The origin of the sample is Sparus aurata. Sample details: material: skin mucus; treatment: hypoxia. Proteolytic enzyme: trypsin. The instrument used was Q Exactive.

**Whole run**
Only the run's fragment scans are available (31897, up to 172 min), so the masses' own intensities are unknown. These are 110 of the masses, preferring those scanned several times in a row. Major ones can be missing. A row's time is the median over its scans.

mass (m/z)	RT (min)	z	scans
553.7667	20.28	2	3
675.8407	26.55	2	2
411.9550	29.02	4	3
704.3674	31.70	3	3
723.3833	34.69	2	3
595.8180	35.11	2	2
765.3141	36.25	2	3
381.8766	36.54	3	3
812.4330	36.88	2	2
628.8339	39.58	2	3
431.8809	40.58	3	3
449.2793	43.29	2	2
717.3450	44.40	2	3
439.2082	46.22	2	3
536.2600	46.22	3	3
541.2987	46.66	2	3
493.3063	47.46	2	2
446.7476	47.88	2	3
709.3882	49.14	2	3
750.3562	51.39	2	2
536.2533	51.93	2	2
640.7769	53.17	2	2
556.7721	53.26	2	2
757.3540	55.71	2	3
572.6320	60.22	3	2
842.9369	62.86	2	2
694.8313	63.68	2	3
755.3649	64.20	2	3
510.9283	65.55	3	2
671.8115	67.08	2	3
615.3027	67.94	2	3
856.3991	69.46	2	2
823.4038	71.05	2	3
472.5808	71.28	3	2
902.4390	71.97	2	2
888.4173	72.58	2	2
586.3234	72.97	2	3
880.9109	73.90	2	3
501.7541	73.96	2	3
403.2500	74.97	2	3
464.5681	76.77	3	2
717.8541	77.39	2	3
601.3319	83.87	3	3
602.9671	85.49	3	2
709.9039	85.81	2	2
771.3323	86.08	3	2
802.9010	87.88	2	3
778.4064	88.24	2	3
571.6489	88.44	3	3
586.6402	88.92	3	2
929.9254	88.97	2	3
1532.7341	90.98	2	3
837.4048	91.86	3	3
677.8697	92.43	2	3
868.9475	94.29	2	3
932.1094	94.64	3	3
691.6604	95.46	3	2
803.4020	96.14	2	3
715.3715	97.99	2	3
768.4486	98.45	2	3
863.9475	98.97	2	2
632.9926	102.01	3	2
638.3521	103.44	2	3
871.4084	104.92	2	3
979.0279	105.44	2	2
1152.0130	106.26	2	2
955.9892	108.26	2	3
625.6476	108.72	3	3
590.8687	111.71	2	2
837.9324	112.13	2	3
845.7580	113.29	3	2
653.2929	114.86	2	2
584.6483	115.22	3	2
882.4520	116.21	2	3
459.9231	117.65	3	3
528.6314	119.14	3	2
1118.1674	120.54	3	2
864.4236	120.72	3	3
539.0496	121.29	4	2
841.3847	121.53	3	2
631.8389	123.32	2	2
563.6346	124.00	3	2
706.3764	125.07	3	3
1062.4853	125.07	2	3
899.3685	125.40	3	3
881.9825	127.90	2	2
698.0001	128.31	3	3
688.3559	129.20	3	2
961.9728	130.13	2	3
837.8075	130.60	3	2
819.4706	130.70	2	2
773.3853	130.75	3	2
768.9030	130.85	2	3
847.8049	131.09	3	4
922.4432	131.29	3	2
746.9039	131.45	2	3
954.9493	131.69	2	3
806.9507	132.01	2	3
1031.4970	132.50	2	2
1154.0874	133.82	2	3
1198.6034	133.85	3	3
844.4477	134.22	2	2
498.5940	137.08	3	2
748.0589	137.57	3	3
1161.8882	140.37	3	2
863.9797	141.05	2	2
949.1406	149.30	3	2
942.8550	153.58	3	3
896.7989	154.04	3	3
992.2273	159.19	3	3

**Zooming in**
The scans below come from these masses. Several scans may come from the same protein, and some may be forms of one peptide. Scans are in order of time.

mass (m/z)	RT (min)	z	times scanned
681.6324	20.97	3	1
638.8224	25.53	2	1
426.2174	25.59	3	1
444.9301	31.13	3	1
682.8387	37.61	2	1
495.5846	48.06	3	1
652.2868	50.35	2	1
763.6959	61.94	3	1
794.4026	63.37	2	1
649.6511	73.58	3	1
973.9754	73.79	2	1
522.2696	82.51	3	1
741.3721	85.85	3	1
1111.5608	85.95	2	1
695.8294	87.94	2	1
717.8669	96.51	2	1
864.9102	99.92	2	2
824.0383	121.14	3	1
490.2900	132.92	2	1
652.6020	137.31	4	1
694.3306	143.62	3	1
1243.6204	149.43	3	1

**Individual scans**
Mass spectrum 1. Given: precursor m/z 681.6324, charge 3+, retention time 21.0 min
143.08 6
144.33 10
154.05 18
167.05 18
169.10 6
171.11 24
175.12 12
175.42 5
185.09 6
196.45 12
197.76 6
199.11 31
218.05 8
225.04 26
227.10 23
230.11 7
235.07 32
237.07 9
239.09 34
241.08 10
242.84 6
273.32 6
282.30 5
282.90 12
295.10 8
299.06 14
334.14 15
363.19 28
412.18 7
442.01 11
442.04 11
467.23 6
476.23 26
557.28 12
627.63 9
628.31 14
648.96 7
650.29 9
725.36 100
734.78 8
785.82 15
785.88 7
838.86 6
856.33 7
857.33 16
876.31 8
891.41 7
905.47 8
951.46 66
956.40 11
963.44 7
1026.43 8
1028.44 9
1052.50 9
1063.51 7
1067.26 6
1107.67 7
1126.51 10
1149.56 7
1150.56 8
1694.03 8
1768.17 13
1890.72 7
Identified fragments:
725.36	y7
951.46	y9
363.19	y7^2+
476.23	y9^2+
628.31	y6
175.12	y1
557.28	y5
241.08	b2-17
1052.50	y10
876.31	b8-18
1150.56	y11 isotope
1149.56	y11
230.11	a2
467.23	y9-18^2+
Call: QENSC(+57.02)STSPTPEPASASHR
Posterior probability: 0.90
From: B-cell CLL/lymphoma 7 protein family member A (BCL7A, A0A671UNU8)

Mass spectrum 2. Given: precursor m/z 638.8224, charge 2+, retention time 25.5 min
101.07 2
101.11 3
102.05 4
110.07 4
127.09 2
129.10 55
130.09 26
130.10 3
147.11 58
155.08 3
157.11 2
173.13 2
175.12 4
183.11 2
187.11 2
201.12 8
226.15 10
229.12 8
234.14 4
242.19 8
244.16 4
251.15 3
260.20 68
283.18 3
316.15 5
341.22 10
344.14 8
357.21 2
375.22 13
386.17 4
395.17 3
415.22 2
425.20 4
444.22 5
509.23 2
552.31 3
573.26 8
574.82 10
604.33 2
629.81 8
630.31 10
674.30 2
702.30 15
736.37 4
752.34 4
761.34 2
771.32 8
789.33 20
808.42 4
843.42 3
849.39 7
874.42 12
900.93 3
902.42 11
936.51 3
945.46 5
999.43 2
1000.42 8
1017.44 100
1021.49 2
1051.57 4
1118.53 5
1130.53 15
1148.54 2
Identified fragments:
1017.44	b9
260.20	y2
147.11	y1
129.10	y1-18
130.09	y1-17
789.33	b7
702.30	b6
1130.53	b10
375.22	y3
874.42	a8
902.42	b8
630.31	p-17^2+
629.81	p-18^2+
201.12	int(SI)
242.19	y2-18
573.26	b5
771.32	b7-18
229.12	int(ID)
1000.42	b9-17
316.15	int(SID)
444.22	b4
386.17	b7-18^2+
102.05	Imm-E
101.11	Imm-K
395.17	b7^2+
183.11	int(SI-18)
999.43	b9-18
357.21	y3-18
674.30	a6
761.34	a7
509.23	b9^2+
173.13	int(SI-28)
Call: RASEEESIDLK
Posterior probability: 0.99
From: Actin-related protein 2/3 complex subunit (zgc:86896, A0A671UDP1)

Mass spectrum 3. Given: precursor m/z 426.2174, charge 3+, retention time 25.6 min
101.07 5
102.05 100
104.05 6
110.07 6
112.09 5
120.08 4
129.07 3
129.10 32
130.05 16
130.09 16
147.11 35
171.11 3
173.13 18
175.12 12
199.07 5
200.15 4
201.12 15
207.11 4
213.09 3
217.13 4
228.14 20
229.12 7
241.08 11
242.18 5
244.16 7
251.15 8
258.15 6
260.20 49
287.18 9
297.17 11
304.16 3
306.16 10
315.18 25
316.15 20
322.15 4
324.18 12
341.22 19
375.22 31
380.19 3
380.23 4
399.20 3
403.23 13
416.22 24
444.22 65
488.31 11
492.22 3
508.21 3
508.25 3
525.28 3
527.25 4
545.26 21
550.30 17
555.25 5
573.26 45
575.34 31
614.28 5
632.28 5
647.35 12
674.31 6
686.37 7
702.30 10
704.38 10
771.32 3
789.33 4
Same neutral mass as scan 2, at another charge and at about the same time. Shared peaks include that scan's b4, b5, b6, b7, y1, y2 and y3.
Identified fragments:
102.05	Imm-E
444.22	b4
260.20	y2
573.26	b5
147.11	y1
129.10	y1-18
375.22	y3
575.34	y5
315.18	b3
416.22	a4
545.26	a5
228.14	b2
316.15	int(SID)
173.13	int(SI-28)
130.09	y1-17
201.12	int(SI)
488.31	y4
297.17	b3-18
702.30	b6
704.38	y6
287.18	a3
229.12	int(ID)
686.37	y6-18
674.31	a6
242.18	y2-18
555.25	b5-18
112.09	Imm-R-17
200.15	a2
789.33	b7
771.32	b7-18
Call: RASEEESIDLK
Posterior probability: 0.99
From: Actin-related protein 2/3 complex subunit (zgc:86896, A0A671UDP1)

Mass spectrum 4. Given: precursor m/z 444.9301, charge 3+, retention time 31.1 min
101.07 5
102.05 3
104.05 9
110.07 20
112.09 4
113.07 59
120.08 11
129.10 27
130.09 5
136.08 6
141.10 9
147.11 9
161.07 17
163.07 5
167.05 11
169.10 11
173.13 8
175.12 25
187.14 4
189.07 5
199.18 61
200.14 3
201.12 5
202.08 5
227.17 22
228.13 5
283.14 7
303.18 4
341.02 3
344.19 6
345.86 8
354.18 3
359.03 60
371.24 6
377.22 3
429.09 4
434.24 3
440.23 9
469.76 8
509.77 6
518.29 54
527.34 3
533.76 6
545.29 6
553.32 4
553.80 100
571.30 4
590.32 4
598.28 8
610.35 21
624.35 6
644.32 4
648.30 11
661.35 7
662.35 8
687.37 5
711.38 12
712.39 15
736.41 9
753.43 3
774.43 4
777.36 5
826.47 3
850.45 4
Identified fragments:
553.80	y10^2+
199.18	a2
518.29	y9^2+
175.12	y1
227.17	b2
610.35	y11^2+
169.10	int(AP)
736.41	y6-17
141.10	int(AP-28)
345.86	y9^3+
469.76	y8^2+
283.14	int(PAN)
545.29	y10-17^2+
509.77	y9-17^2+
371.24	y3
112.09	Imm-R-17
850.45	y7-17
377.22	y6^2+
527.34	y4
354.18	int(APAN)
102.05	Imm-E
434.24	y7^2+
753.43	y6
Call: IIAPANPERPVR
Posterior probability: 0.99
From: Abl-interactor 2b (ABI2, A0A671Y3C0)

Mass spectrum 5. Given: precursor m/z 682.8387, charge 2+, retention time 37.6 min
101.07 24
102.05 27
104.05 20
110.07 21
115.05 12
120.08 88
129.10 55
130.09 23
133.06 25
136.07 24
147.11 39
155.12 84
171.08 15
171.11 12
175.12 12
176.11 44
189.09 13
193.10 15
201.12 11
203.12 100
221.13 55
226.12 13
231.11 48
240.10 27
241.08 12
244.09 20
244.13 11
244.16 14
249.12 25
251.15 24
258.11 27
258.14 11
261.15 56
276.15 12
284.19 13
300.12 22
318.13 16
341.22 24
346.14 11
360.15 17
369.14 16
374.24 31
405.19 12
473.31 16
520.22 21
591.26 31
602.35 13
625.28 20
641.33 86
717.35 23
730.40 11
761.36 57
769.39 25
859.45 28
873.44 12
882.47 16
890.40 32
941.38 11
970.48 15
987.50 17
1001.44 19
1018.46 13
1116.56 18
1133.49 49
Identified fragments:
120.08	Imm-F
261.15	y2
129.10	y1-18
221.13	a2
231.11	b2-18
147.11	y1
374.24	y3
859.45	y7
102.05	Imm-E
249.12	b2
101.07	Imm-Q
130.09	y1-17
1116.56	y9
360.15	b3-18
987.50	y8
473.31	y4
970.48	y8-17
602.35	y5
244.13	y2-17
730.40	y6
Call: FTEQEQEVINK
Posterior probability: 0.99
From: AIG1-type G domain-containing protein (A0A671UPI7)
Probably co-isolated: VMDQEGLADEEK, charge 2, m/z 682.31; its peaks: y2 276.15, b3 346.14, y3 405.19, y4 520.22, y5 591.26, y7 761.36, y8 890.40, y9 1018.46, y10 1133.49

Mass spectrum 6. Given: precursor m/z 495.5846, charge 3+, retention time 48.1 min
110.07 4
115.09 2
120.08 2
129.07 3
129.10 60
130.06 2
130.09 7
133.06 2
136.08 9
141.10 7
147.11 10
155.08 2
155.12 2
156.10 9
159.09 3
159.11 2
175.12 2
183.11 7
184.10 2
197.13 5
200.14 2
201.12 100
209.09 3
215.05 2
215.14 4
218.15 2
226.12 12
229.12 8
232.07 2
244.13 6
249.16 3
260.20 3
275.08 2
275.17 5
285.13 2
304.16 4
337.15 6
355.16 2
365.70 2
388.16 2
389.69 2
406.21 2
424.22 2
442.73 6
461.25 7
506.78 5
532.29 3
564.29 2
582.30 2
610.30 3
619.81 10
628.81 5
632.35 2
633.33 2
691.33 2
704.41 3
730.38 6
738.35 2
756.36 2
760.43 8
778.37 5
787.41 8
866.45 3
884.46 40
Identified fragments:
201.12	a2
129.10	y1-18
884.46	y9
619.81	y12-18^2+
147.11	y1
787.41	y8
229.12	b2
461.25	y4
130.09	y1-17
730.38	y7
442.73	y9^2+
244.13	int(DK)
506.78	y10^2+
275.17	y3
628.81	y12^2+
532.29	y5
610.30	int(PGPTAW)
866.45	y9-18
159.09	Imm-W
129.07	int(GA)
424.22	int(PGPTA)
155.08	int(PG)
564.29	y11^2+
200.14	y2-18
218.15	y2
633.33	y6
365.70	y7^2+
Call: DIEDKPGPTAWGAK
Posterior probability: 0.99
From: Actin-related protein 2/3 complex subunit (zgc:86896, A0A671UDP1)

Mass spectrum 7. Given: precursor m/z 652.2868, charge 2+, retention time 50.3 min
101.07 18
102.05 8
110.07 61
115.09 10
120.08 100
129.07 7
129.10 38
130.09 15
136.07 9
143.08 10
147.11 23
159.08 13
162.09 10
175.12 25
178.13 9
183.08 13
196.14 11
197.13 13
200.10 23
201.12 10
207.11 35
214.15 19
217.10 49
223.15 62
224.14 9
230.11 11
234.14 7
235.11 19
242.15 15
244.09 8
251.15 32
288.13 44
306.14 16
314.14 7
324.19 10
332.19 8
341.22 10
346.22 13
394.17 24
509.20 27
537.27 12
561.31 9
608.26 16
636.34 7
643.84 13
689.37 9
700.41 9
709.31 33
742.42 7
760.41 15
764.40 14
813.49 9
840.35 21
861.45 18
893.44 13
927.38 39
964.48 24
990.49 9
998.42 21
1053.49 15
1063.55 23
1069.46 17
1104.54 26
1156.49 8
Identified fragments:
120.08	Imm-F
217.10	b2-18
288.13	b3-18
927.38	y8
129.10	y1-18
207.11	a2
709.31	y6
509.20	y4
394.17	y3
147.11	y1
998.42	y9
840.35	y7
235.11	b2
1069.46	y10
608.26	y5
306.14	b3
130.09	y1-17
159.08	int(SA)
230.11	int(SAA)
143.08	int(AA)
115.09	int(AA-28)
201.12	int(TV)
1156.49	y11
234.14	y2
Call: FSAASMTVDC(+57.02)SK
Posterior probability: 0.99
From: GTPase IMAP family member 4-like (LOC115595766, A0A671XD59)

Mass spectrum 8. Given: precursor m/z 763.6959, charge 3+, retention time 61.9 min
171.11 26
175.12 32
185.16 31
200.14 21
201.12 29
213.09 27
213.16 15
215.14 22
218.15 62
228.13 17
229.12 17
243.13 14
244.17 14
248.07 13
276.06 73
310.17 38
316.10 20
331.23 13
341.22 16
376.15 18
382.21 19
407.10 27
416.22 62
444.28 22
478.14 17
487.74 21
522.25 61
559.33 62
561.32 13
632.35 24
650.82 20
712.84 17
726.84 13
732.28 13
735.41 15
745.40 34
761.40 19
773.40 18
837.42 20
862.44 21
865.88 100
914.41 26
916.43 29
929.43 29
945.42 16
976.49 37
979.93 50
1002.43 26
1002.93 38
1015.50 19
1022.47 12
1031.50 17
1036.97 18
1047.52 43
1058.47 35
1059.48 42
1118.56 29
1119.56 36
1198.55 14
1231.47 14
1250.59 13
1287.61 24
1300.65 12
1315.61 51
Identified fragments:
865.88	b16^2+
218.15	y2
559.33	y5
1315.61	b13
979.93	b18^2+
1059.48	b10 isotope
1058.47	b10
201.12	a2
929.43	b9
914.41	b17^2+
1287.61	a13
200.14	y2-18
487.74	y8^2+
837.42	y7
376.15	int(YDP)
229.12	b2
726.84	b14^2+
331.23	y3
1022.47	y19-17^2+
Call: VETGVRDGDEVSAHYDPMIAK
Posterior probability: 0.90
From: Methylcrotonoyl-CoA carboxylase subunit alpha, mitochondrial (MCCC1, A0A671UIY4)

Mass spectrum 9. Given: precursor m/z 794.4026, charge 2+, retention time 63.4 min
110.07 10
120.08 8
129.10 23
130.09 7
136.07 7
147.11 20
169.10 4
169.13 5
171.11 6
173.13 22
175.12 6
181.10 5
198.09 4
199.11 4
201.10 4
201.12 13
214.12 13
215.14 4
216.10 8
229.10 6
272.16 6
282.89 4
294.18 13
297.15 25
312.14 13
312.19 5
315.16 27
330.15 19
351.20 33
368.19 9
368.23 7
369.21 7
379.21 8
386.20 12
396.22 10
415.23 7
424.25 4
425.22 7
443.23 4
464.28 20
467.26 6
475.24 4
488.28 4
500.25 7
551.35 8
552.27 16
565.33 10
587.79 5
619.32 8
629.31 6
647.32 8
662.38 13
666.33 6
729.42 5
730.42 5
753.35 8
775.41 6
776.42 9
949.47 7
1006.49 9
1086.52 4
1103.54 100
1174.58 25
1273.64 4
Identified fragments:
1103.54	y11
351.20	int(PGPV)
315.16	b3
1174.58	y12
297.15	b3-18
173.13	int(TV-28)
552.27	y11^2+
201.12	int(TV)
214.12	b2
386.20	int(NTVA)
396.22	b4-18
1006.49	y10
379.21	y3
753.35	y7
216.10	int(NT)
120.08	Imm-F
949.47	y9
369.21	int(TVAP)
467.26	b5-18
171.11	int(VA)
175.12	y1
272.16	int(TVA)
587.79	y12^2+
169.10	int(AP)
198.09	int(NT-18)
1086.52	y11-17
1273.64	y13
475.24	y9^2+
Call: VNTVAPGPVSGTEGFR
Posterior probability: 0.90
From: Peroxisomal 2,4-dienoyl-CoA reductase [(3E)-enoyl-CoA-producing] (DECR2, A0A671WMU6)

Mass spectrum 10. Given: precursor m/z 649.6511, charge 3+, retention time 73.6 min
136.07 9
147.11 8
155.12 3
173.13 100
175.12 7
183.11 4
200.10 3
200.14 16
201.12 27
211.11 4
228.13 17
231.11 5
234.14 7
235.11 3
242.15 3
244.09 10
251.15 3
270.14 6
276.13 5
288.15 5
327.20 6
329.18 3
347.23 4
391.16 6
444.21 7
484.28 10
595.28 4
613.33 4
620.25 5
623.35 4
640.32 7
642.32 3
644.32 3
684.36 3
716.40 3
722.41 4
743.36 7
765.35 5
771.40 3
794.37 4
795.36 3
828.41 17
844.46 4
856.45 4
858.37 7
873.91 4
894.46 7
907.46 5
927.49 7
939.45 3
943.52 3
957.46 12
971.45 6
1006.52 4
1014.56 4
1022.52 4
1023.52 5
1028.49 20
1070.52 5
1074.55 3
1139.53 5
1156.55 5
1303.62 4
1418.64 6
Identified fragments:
173.13	a2
201.12	b2
1028.49	y10
828.41	y8
957.46	y9
244.09	int(QD)
484.28	y4
147.11	y1
444.21	int(SLQD)
234.14	y2
270.14	b3-18
1418.64	y13
391.16	int(QDF)
1139.53	y11-17
288.15	b3
1156.55	y11
276.13	int(FQ)
765.35	y14-17^2+
347.23	y3
1303.62	y12
873.91	y16^2+
183.11	b2-18
613.33	y5
329.18	int(SLQ)
200.10	int(QA)
771.40	y7
644.32	b6
684.36	y6
242.15	int(LQ)
939.45	y9-18
251.15	int(HL)
Call: TVSLQDFQAEGSAEHLSK
Posterior probability: 0.99
From: G kinase anchoring protein 1 (GKAP1, A0A671V6F0)
Probably co-isolated: VQASLSANTFAITGHAETK, charge 3, m/z 649.33; its peaks: b2 228.13, y6 642.32, y7 743.36, y8 856.45, y9 927.49, y10 1074.55

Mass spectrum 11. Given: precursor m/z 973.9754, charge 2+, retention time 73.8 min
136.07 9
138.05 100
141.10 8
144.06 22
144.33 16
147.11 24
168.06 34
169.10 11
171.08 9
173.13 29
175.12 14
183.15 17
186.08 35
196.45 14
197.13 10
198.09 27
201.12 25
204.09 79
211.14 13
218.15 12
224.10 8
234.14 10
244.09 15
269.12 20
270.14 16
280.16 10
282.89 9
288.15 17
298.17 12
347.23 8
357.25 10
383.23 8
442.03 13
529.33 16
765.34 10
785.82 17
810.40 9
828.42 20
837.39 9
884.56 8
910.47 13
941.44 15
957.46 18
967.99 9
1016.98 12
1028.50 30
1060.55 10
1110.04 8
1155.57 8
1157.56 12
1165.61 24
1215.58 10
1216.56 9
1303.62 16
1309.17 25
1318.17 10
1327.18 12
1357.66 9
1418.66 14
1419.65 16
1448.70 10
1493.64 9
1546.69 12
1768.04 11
Same neutral mass as scan 10, at another charge and at about the same time. The peaks in common include scan 10's y1, y2, y3, y8, y9, y10, y12 and y13.
Identified fragments:
1028.50	y10
173.13	a2
201.12	b2
147.11	y1
828.42	y8
957.46	y9
288.15	b3
1303.62	y12
270.14	b3-18
1418.66	y13
1546.69	y14
765.34	y14-17^2+
234.14	y2
810.40	y8-18
347.23	y3
383.23	b4-18
Call: TVSLQDFQAEGSAEHLSK
Posterior probability: 0.99
From: G kinase anchoring protein 1 (GKAP1, A0A671V6F0)

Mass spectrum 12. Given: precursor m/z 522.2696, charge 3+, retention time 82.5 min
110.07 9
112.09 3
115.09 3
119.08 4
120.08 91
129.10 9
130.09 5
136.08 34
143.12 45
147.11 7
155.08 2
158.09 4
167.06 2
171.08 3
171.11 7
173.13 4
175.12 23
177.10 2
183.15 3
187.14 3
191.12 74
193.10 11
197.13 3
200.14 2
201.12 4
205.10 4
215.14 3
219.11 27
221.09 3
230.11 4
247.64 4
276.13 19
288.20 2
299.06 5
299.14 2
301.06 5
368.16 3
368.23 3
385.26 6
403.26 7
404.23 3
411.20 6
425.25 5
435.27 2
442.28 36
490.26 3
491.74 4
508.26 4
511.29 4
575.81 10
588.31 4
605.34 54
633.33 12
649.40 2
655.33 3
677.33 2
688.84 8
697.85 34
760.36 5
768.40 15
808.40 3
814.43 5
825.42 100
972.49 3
Identified fragments:
120.08	Imm-F
143.12	a2
697.85	y11^2+
175.12	y1
633.33	y10^2+
575.81	y9^2+
688.84	y11-18^2+
171.11	b2
403.26	y6^2+
511.29	y8^2+
158.09	y1-17
112.09	Imm-R-17
288.20	y2
435.27	y3
649.40	y5
Call: GIEDETDRTLFIR
Posterior probability: 0.99
From: RNA binding motif protein 7 (rbm7, A0A671V2D2)

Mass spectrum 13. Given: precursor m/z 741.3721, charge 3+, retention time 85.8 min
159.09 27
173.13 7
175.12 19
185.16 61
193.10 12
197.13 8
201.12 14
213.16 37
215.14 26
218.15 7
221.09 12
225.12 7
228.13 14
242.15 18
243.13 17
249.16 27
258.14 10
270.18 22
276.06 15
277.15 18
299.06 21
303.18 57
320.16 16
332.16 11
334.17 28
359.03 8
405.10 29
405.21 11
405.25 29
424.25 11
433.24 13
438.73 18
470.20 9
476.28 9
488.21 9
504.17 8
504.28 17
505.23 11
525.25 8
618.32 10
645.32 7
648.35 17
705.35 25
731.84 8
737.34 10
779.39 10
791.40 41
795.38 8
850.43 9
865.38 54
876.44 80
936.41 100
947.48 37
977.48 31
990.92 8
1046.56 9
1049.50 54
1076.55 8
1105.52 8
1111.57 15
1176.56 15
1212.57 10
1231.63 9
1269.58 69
Identified fragments:
876.44	y8
947.48	y9
249.16	a2
242.15	int(LAG)
277.15	b2
438.73	y8^2+
504.28	b5
648.35	y6
1176.56	b14
228.13	int(AGV)
405.21	b4
779.39	y7
258.14	y2-18
488.21	int(PMTGT)
1231.63	y13
476.28	a5
1105.52	b13
Call: YLAGVSGSGAQGGAVAPMTGTIEK
Posterior probability: 0.90
From: Methylcrotonoyl-CoA carboxylase subunit alpha, mitochondrial (MCCC1, A0A671UIY4)

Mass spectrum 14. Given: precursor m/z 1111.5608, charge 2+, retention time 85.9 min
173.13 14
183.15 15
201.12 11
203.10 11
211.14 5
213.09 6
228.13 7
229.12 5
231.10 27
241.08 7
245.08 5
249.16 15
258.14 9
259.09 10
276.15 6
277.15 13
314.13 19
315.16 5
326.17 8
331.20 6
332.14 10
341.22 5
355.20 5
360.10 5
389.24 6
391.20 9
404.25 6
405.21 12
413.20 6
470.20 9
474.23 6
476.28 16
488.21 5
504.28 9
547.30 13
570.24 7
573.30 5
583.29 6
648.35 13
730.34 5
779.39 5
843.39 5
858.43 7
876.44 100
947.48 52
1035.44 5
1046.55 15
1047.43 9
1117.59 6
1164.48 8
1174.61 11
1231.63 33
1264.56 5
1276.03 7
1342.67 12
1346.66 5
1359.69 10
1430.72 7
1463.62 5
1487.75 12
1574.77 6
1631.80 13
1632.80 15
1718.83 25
Same neutral mass as scan 13, in a different charge state and at about the same time. Recurring here: scan 13's b2, b4, b5, y6, y7, y8, y9 and y13.
Identified fragments:
876.44	y8
947.48	y9
1231.63	y13
1718.83	y19
476.28	a5
249.16	a2
1046.55	y10
1632.80	y18 isotope
277.15	b2
547.30	y5
648.35	y6
1631.80	y18
1342.67	y14-17
405.21	b4
1487.75	y16
1174.61	y12
1359.69	y14
504.28	b5
258.14	y2-18
1430.72	y15
228.13	int(AGV)
858.43	y8-18
1117.59	y11
389.24	y3
276.15	y2
341.22	int(LAGV)
488.21	int(PMTGT)
315.16	int(AGVS)
573.30	b6-18
779.39	y7
1346.66	b16
Call: YLAGVSGSGAQGGAVAPMTGTIEK
Posterior probability: 0.99
From: Methylcrotonoyl-CoA carboxylase subunit alpha, mitochondrial (MCCC1, A0A671UIY4)

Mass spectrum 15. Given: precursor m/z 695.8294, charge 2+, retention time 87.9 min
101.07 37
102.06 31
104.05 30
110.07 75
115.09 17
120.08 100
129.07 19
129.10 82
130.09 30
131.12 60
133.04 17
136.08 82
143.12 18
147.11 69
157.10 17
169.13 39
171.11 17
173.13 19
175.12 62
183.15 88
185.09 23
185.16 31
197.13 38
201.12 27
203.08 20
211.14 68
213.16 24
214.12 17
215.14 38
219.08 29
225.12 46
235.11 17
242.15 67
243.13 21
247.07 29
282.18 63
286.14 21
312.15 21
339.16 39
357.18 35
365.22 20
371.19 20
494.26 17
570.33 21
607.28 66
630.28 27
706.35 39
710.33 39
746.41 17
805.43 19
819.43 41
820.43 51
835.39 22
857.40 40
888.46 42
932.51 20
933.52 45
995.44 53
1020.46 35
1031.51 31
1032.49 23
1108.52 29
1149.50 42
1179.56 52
Identified fragments:
120.08	Imm-F
136.08	Imm-Y
129.10	y1-18
147.11	y1
242.15	b2
225.12	b2-17
1149.50	y9
857.40	y7
710.33	y6
101.07	Imm-Q
1020.46	y8
102.06	Imm-E
130.09	y1-17
630.28	y10-18^2+
312.15	y5^2+
365.22	y3
371.19	b3
494.26	y4
Call: IQEYFSEEAFK
Posterior probability: 0.99
From: AIG1-type G domain-containing protein (A0A671UPI7)
Probably co-isolated: ELNVLLVGSNSSR, charge 2, m/z 694.38; its peaks: y1 175.12, b2 243.13, b3 357.18, y6 607.28, y7 706.35, y8 819.43, y9 932.51

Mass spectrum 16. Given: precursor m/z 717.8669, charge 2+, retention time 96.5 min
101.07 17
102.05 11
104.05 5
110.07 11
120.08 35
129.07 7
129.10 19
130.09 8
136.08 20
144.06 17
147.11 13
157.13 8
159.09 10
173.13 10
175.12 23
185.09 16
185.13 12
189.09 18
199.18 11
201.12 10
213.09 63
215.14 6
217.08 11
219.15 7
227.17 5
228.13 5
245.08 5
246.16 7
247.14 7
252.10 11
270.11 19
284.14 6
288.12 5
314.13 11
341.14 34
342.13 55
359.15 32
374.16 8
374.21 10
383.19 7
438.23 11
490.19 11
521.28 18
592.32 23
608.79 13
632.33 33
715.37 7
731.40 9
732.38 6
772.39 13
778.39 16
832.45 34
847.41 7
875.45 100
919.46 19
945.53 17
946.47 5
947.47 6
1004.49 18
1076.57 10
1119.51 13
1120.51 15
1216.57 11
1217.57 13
Identified fragments:
832.45	y8
341.14	b4-18
632.33	y6
359.15	b4
175.12	y1
270.11	b3-18
945.53	y9
490.19	b5
1076.57	y10
731.40	y7
288.12	b3
104.05	Imm-M
Call: (+42.01)-ASSAMITVPTTASR
Posterior probability: 0.99
From: G kinase anchoring protein 1 (GKAP1, A0A671V6F0)
Probably co-isolated: DTPDEPWAFQAR, charge 2, m/z 716.83; its peaks: b2 217.08, y2 246.16, b3 314.13, y3 374.21, y4 521.28, y5 592.32, y6 778.39, y7 875.45, y8 1004.49, y9 1119.51, y10 1216.57

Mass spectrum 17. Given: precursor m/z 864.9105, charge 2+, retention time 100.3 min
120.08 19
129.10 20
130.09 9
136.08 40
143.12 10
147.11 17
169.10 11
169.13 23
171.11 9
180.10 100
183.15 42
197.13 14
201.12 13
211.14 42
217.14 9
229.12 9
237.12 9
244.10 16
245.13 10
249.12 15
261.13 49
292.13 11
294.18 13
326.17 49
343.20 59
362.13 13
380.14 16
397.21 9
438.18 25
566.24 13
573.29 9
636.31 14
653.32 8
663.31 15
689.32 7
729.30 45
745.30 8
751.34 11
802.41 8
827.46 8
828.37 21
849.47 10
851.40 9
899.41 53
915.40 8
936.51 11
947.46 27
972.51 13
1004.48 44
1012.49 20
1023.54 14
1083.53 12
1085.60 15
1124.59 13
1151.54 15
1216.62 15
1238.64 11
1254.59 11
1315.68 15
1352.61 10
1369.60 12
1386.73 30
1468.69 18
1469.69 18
Identified fragments: no assignments
Call: unknown
Part of the spectrum fits: EFTSNFGPVDC(+57.02)LSTR, charge 2, m/z 865.40; its peaks: y5 636.31, y6 751.34, y8 947.46, y9 1004.48, y10 1151.54

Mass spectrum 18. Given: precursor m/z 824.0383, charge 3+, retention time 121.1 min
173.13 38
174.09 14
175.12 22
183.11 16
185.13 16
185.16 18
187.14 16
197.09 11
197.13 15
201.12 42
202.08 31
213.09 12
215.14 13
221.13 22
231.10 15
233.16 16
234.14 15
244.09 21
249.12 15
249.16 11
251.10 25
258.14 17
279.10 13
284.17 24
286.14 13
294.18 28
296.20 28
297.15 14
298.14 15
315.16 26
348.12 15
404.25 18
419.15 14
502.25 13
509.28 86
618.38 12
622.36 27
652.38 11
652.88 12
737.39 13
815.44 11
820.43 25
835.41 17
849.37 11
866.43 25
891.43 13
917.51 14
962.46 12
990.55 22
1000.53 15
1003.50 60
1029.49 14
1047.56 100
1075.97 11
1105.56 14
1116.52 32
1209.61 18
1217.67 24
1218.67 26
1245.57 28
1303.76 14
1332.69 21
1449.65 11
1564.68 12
Identified fragments:
509.28	y4
201.12	b2
173.13	a2
1116.52	y9
296.20	b3-18
1245.57	y10
622.36	y5
866.43	y7
284.17	y2
183.11	b2-18
1029.49	y8
737.39	y6
1564.68	y13
1449.65	y12
Call: LSLFDSNEDGFESYEDLPQHK
Posterior probability: 0.99
From: DNA (cytosine-5)-methyltransferase (DNMT1, A0A671WWL9)

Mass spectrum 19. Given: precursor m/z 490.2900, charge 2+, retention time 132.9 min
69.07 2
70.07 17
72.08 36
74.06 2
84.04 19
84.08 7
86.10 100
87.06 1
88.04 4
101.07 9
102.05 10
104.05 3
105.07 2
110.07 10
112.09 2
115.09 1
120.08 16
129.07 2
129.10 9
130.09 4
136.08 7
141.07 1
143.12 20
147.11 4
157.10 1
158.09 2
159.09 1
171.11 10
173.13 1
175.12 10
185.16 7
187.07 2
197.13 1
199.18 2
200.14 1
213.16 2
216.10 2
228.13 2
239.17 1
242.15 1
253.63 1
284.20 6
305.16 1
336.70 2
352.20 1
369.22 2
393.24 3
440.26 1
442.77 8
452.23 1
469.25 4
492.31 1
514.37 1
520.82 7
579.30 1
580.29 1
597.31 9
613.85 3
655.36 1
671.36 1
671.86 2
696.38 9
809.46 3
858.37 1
Identified fragments:
86.10	Imm-L/I
72.08	Imm-V
143.12	a2
84.04	Imm-Q-17
120.08	Imm-F
175.12	y1
171.11	b2
696.38	y5
597.31	y4
101.07	Imm-Q
185.16	int(LV-28)
284.20	b3
469.25	y3
809.46	y6
213.16	int(LV)
112.09	Imm-R-17
228.13	int(VQ)
158.09	y1-17
579.30	y4-18
305.16	y2-17
580.29	y4-17
200.14	int(VQ-28)
452.23	y3-17
Call: GLLVQFFR
Posterior probability: 0.99
From: NADH dehydrogenase [ubiquinone] 1 alpha subcomplex subunit 12 (NDUFA12, A0A0F6MX42)

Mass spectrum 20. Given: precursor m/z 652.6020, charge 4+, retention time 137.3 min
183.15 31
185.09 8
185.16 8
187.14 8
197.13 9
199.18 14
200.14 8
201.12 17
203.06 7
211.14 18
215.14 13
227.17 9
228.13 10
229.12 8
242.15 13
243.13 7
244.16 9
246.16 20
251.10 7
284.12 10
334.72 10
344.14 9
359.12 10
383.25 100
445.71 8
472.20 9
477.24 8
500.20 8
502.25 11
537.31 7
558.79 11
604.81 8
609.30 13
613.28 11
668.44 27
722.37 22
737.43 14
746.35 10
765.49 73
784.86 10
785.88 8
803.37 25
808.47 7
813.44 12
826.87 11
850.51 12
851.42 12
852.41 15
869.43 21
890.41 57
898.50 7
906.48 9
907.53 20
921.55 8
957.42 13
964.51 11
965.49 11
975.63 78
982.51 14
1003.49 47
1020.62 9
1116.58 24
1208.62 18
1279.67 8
Identified fragments:
890.41	y8
1003.49	y9
803.37	y7
1116.58	y10
907.53	b9
246.16	y2
1208.62	b23-17^2+
609.30	y5
242.15	b3
502.25	y9^2+
558.79	y10^2+
746.35	y6
359.12	int(QDD)
472.20	int(LQDD)
344.14	int(DDI)
1020.62	b10
445.71	y8^2+
785.88	y14-17^2+
Call: VAAGERLPLLQDDIILSGHSFEAR
Posterior probability: 0.90
From: Methylcrotonoyl-CoA carboxylase subunit alpha, mitochondrial (MCCC1, A0A671UIY4)

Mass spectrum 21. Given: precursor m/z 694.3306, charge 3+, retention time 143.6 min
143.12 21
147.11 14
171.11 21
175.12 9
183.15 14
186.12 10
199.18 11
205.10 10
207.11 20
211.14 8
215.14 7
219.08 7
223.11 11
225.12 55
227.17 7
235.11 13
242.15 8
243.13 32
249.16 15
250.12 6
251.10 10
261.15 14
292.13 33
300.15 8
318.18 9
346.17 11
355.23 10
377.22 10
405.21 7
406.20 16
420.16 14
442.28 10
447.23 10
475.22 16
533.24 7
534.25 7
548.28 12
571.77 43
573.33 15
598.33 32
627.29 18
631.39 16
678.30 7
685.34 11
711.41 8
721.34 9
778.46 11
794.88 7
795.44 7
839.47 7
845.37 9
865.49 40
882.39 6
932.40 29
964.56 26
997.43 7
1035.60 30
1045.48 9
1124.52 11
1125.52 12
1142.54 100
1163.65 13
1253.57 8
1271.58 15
Identified fragments:
1142.54	y9
225.12	b2-18
571.77	y9^2+
292.13	int(SFG)
243.13	b2
932.40	y7
143.12	int(GL-28)
171.11	int(GL)
207.11	int(SF-28)
627.29	y10-18^2+
406.20	b3
475.22	b4-18
1271.58	y10
183.15	int(PL-28)
261.15	y2
147.11	y1
235.11	int(SF)
548.28	y4
1125.52	y9-18 isotope
1124.52	y9-18
223.11	int(YS-28)
685.34	y5
251.10	int(YS)
447.23	y3
205.10	int(FG)
721.34	y12^2+
845.37	y6
318.18	int(FGL)
1045.48	y8
211.14	int(PL)
300.15	int(GLE)
1253.57	y10-18
215.14	a2
405.21	int(SFGL)
794.88	y13^2+
Call: (+42.01)-SLYSFGLEPLSC(+57.02)HTWNK
Posterior probability: 0.99
From: Actin-related protein 2/3 complex subunit (zgc:86896, A0A671UDP1)

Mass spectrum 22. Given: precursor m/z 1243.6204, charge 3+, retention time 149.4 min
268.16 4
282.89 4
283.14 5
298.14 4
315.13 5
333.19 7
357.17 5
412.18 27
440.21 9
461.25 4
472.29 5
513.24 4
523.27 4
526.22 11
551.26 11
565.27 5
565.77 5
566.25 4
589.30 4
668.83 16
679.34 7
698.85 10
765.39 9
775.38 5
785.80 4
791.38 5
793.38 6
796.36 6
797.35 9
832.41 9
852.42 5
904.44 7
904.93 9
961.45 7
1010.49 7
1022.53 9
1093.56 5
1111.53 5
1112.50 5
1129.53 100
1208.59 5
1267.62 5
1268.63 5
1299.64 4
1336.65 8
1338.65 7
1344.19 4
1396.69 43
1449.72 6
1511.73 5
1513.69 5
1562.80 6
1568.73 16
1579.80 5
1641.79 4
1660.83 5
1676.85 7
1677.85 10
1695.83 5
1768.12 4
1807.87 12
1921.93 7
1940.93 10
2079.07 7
Identified fragments:
1129.53	y9
1396.69	y12
412.18	int(PAAGD)
1568.73	y14
1807.87	y17
551.26	int(PPPC(+57.02)V)
698.85	y12^2+
440.21	b5
832.41	y6
904.93	y17^2+ isotope
333.19	y2
961.45	y7
1338.65	b14
1010.49	b10
904.44	y17^2+
1921.93	b19
796.36	b8
565.77	y9^2+ isotope
1268.63	b13 isotope
1111.53	y9-18
775.38	y5
315.13	int(ANE)
1267.62	b13
1112.50	y9-17
357.17	int(NEL)
283.14	int(NPA)
565.27	y9^2+
1511.73	y13
461.25	y3
1299.64	y11
589.30	y4
298.14	int(PAE)
268.16	int(PGI)
Call: SSAPPPC(+57.02)VTLSGIANELLNPAAGDPGIPAEGWQQWK
Posterior probability: 0.90
From: G kinase anchoring protein 1 (GKAP1, A0A671V6F0)

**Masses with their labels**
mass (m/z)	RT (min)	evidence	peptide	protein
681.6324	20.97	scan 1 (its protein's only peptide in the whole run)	QENSC(+57.02)STSPTPEPASASHR	BCL7A (rests on one peptide)
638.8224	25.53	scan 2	RASEEESIDLK	Actin-related protein 2/3 complex subunit (A0A671UDP1)
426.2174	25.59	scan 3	RASEEESIDLK	Actin-related protein 2/3 complex subunit (A0A671UDP1)
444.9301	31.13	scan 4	IIAPANPERPVR	ABI2
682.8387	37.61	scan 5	FTEQEQEVINK	AIG1-type G domain-containing protein (A0A671UPI7)
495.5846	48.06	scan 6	DIEDKPGPTAWGAK	Actin-related protein 2/3 complex subunit (A0A671UDP1)
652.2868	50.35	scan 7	FSAASMTVDC(+57.02)SK	GTPase IMAP family member 4-like (A0A671XD59)
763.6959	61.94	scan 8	VETGVRDGDEVSAHYDPMIAK	MCCC1
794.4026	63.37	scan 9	VNTVAPGPVSGTEGFR	DECR2
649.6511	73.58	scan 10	TVSLQDFQAEGSAEHLSK	GKAP1
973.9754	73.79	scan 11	TVSLQDFQAEGSAEHLSK	GKAP1
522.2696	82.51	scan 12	GIEDETDRTLFIR	rbm7
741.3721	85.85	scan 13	YLAGVSGSGAQGGAVAPMTGTIEK	MCCC1
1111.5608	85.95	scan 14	YLAGVSGSGAQGGAVAPMTGTIEK	MCCC1
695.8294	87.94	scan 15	IQEYFSEEAFK	AIG1-type G domain-containing protein (A0A671UPI7)
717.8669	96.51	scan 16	(+42.01)-ASSAMITVPTTASR	GKAP1
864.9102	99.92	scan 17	unassigned	-
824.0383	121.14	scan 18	LSLFDSNEDGFESYEDLPQHK	DNMT1
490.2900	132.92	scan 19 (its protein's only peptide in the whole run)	GLLVQFFR	NDUFA12 (rests on one peptide)
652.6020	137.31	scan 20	VAAGERLPLLQDDIILSGHSFEAR	MCCC1
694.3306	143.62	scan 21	(+42.01)-SLYSFGLEPLSC(+57.02)HTWNK	Actin-related protein 2/3 complex subunit (A0A671UDP1)
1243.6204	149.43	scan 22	SSAPPPC(+57.02)VTLSGIANELLNPAAGDPGIPAEGWQQWK	GKAP1

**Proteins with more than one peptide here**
- Scans 2, 3, 6 and 21: 3 peptides of Actin-related protein 2/3 complex subunit (zgc:86896, A0A671UDP1). These scans cover residues 2-18, 175-188 and 307-317 of its 358 residues.
- Scans 5 and 15: 2 peptides of AIG1-type G domain-containing protein (A0A671UPI7). These scans cover residues 92-113 of its 276 residues.
- Scans 8, 13, 14 and 20: 3 peptides of Methylcrotonoyl-CoA carboxylase subunit alpha, mitochondrial (MCCC1, A0A671UIY4). These scans cover residues 365-388, 419-439 and 639-662 of its 733 residues.
- Scans 10, 11, 16 and 22: 3 peptides of G kinase anchoring protein 1 (GKAP1, A0A671V6F0). These scans cover residues 2-15, 93-128 and 193-210 of its 382 residues.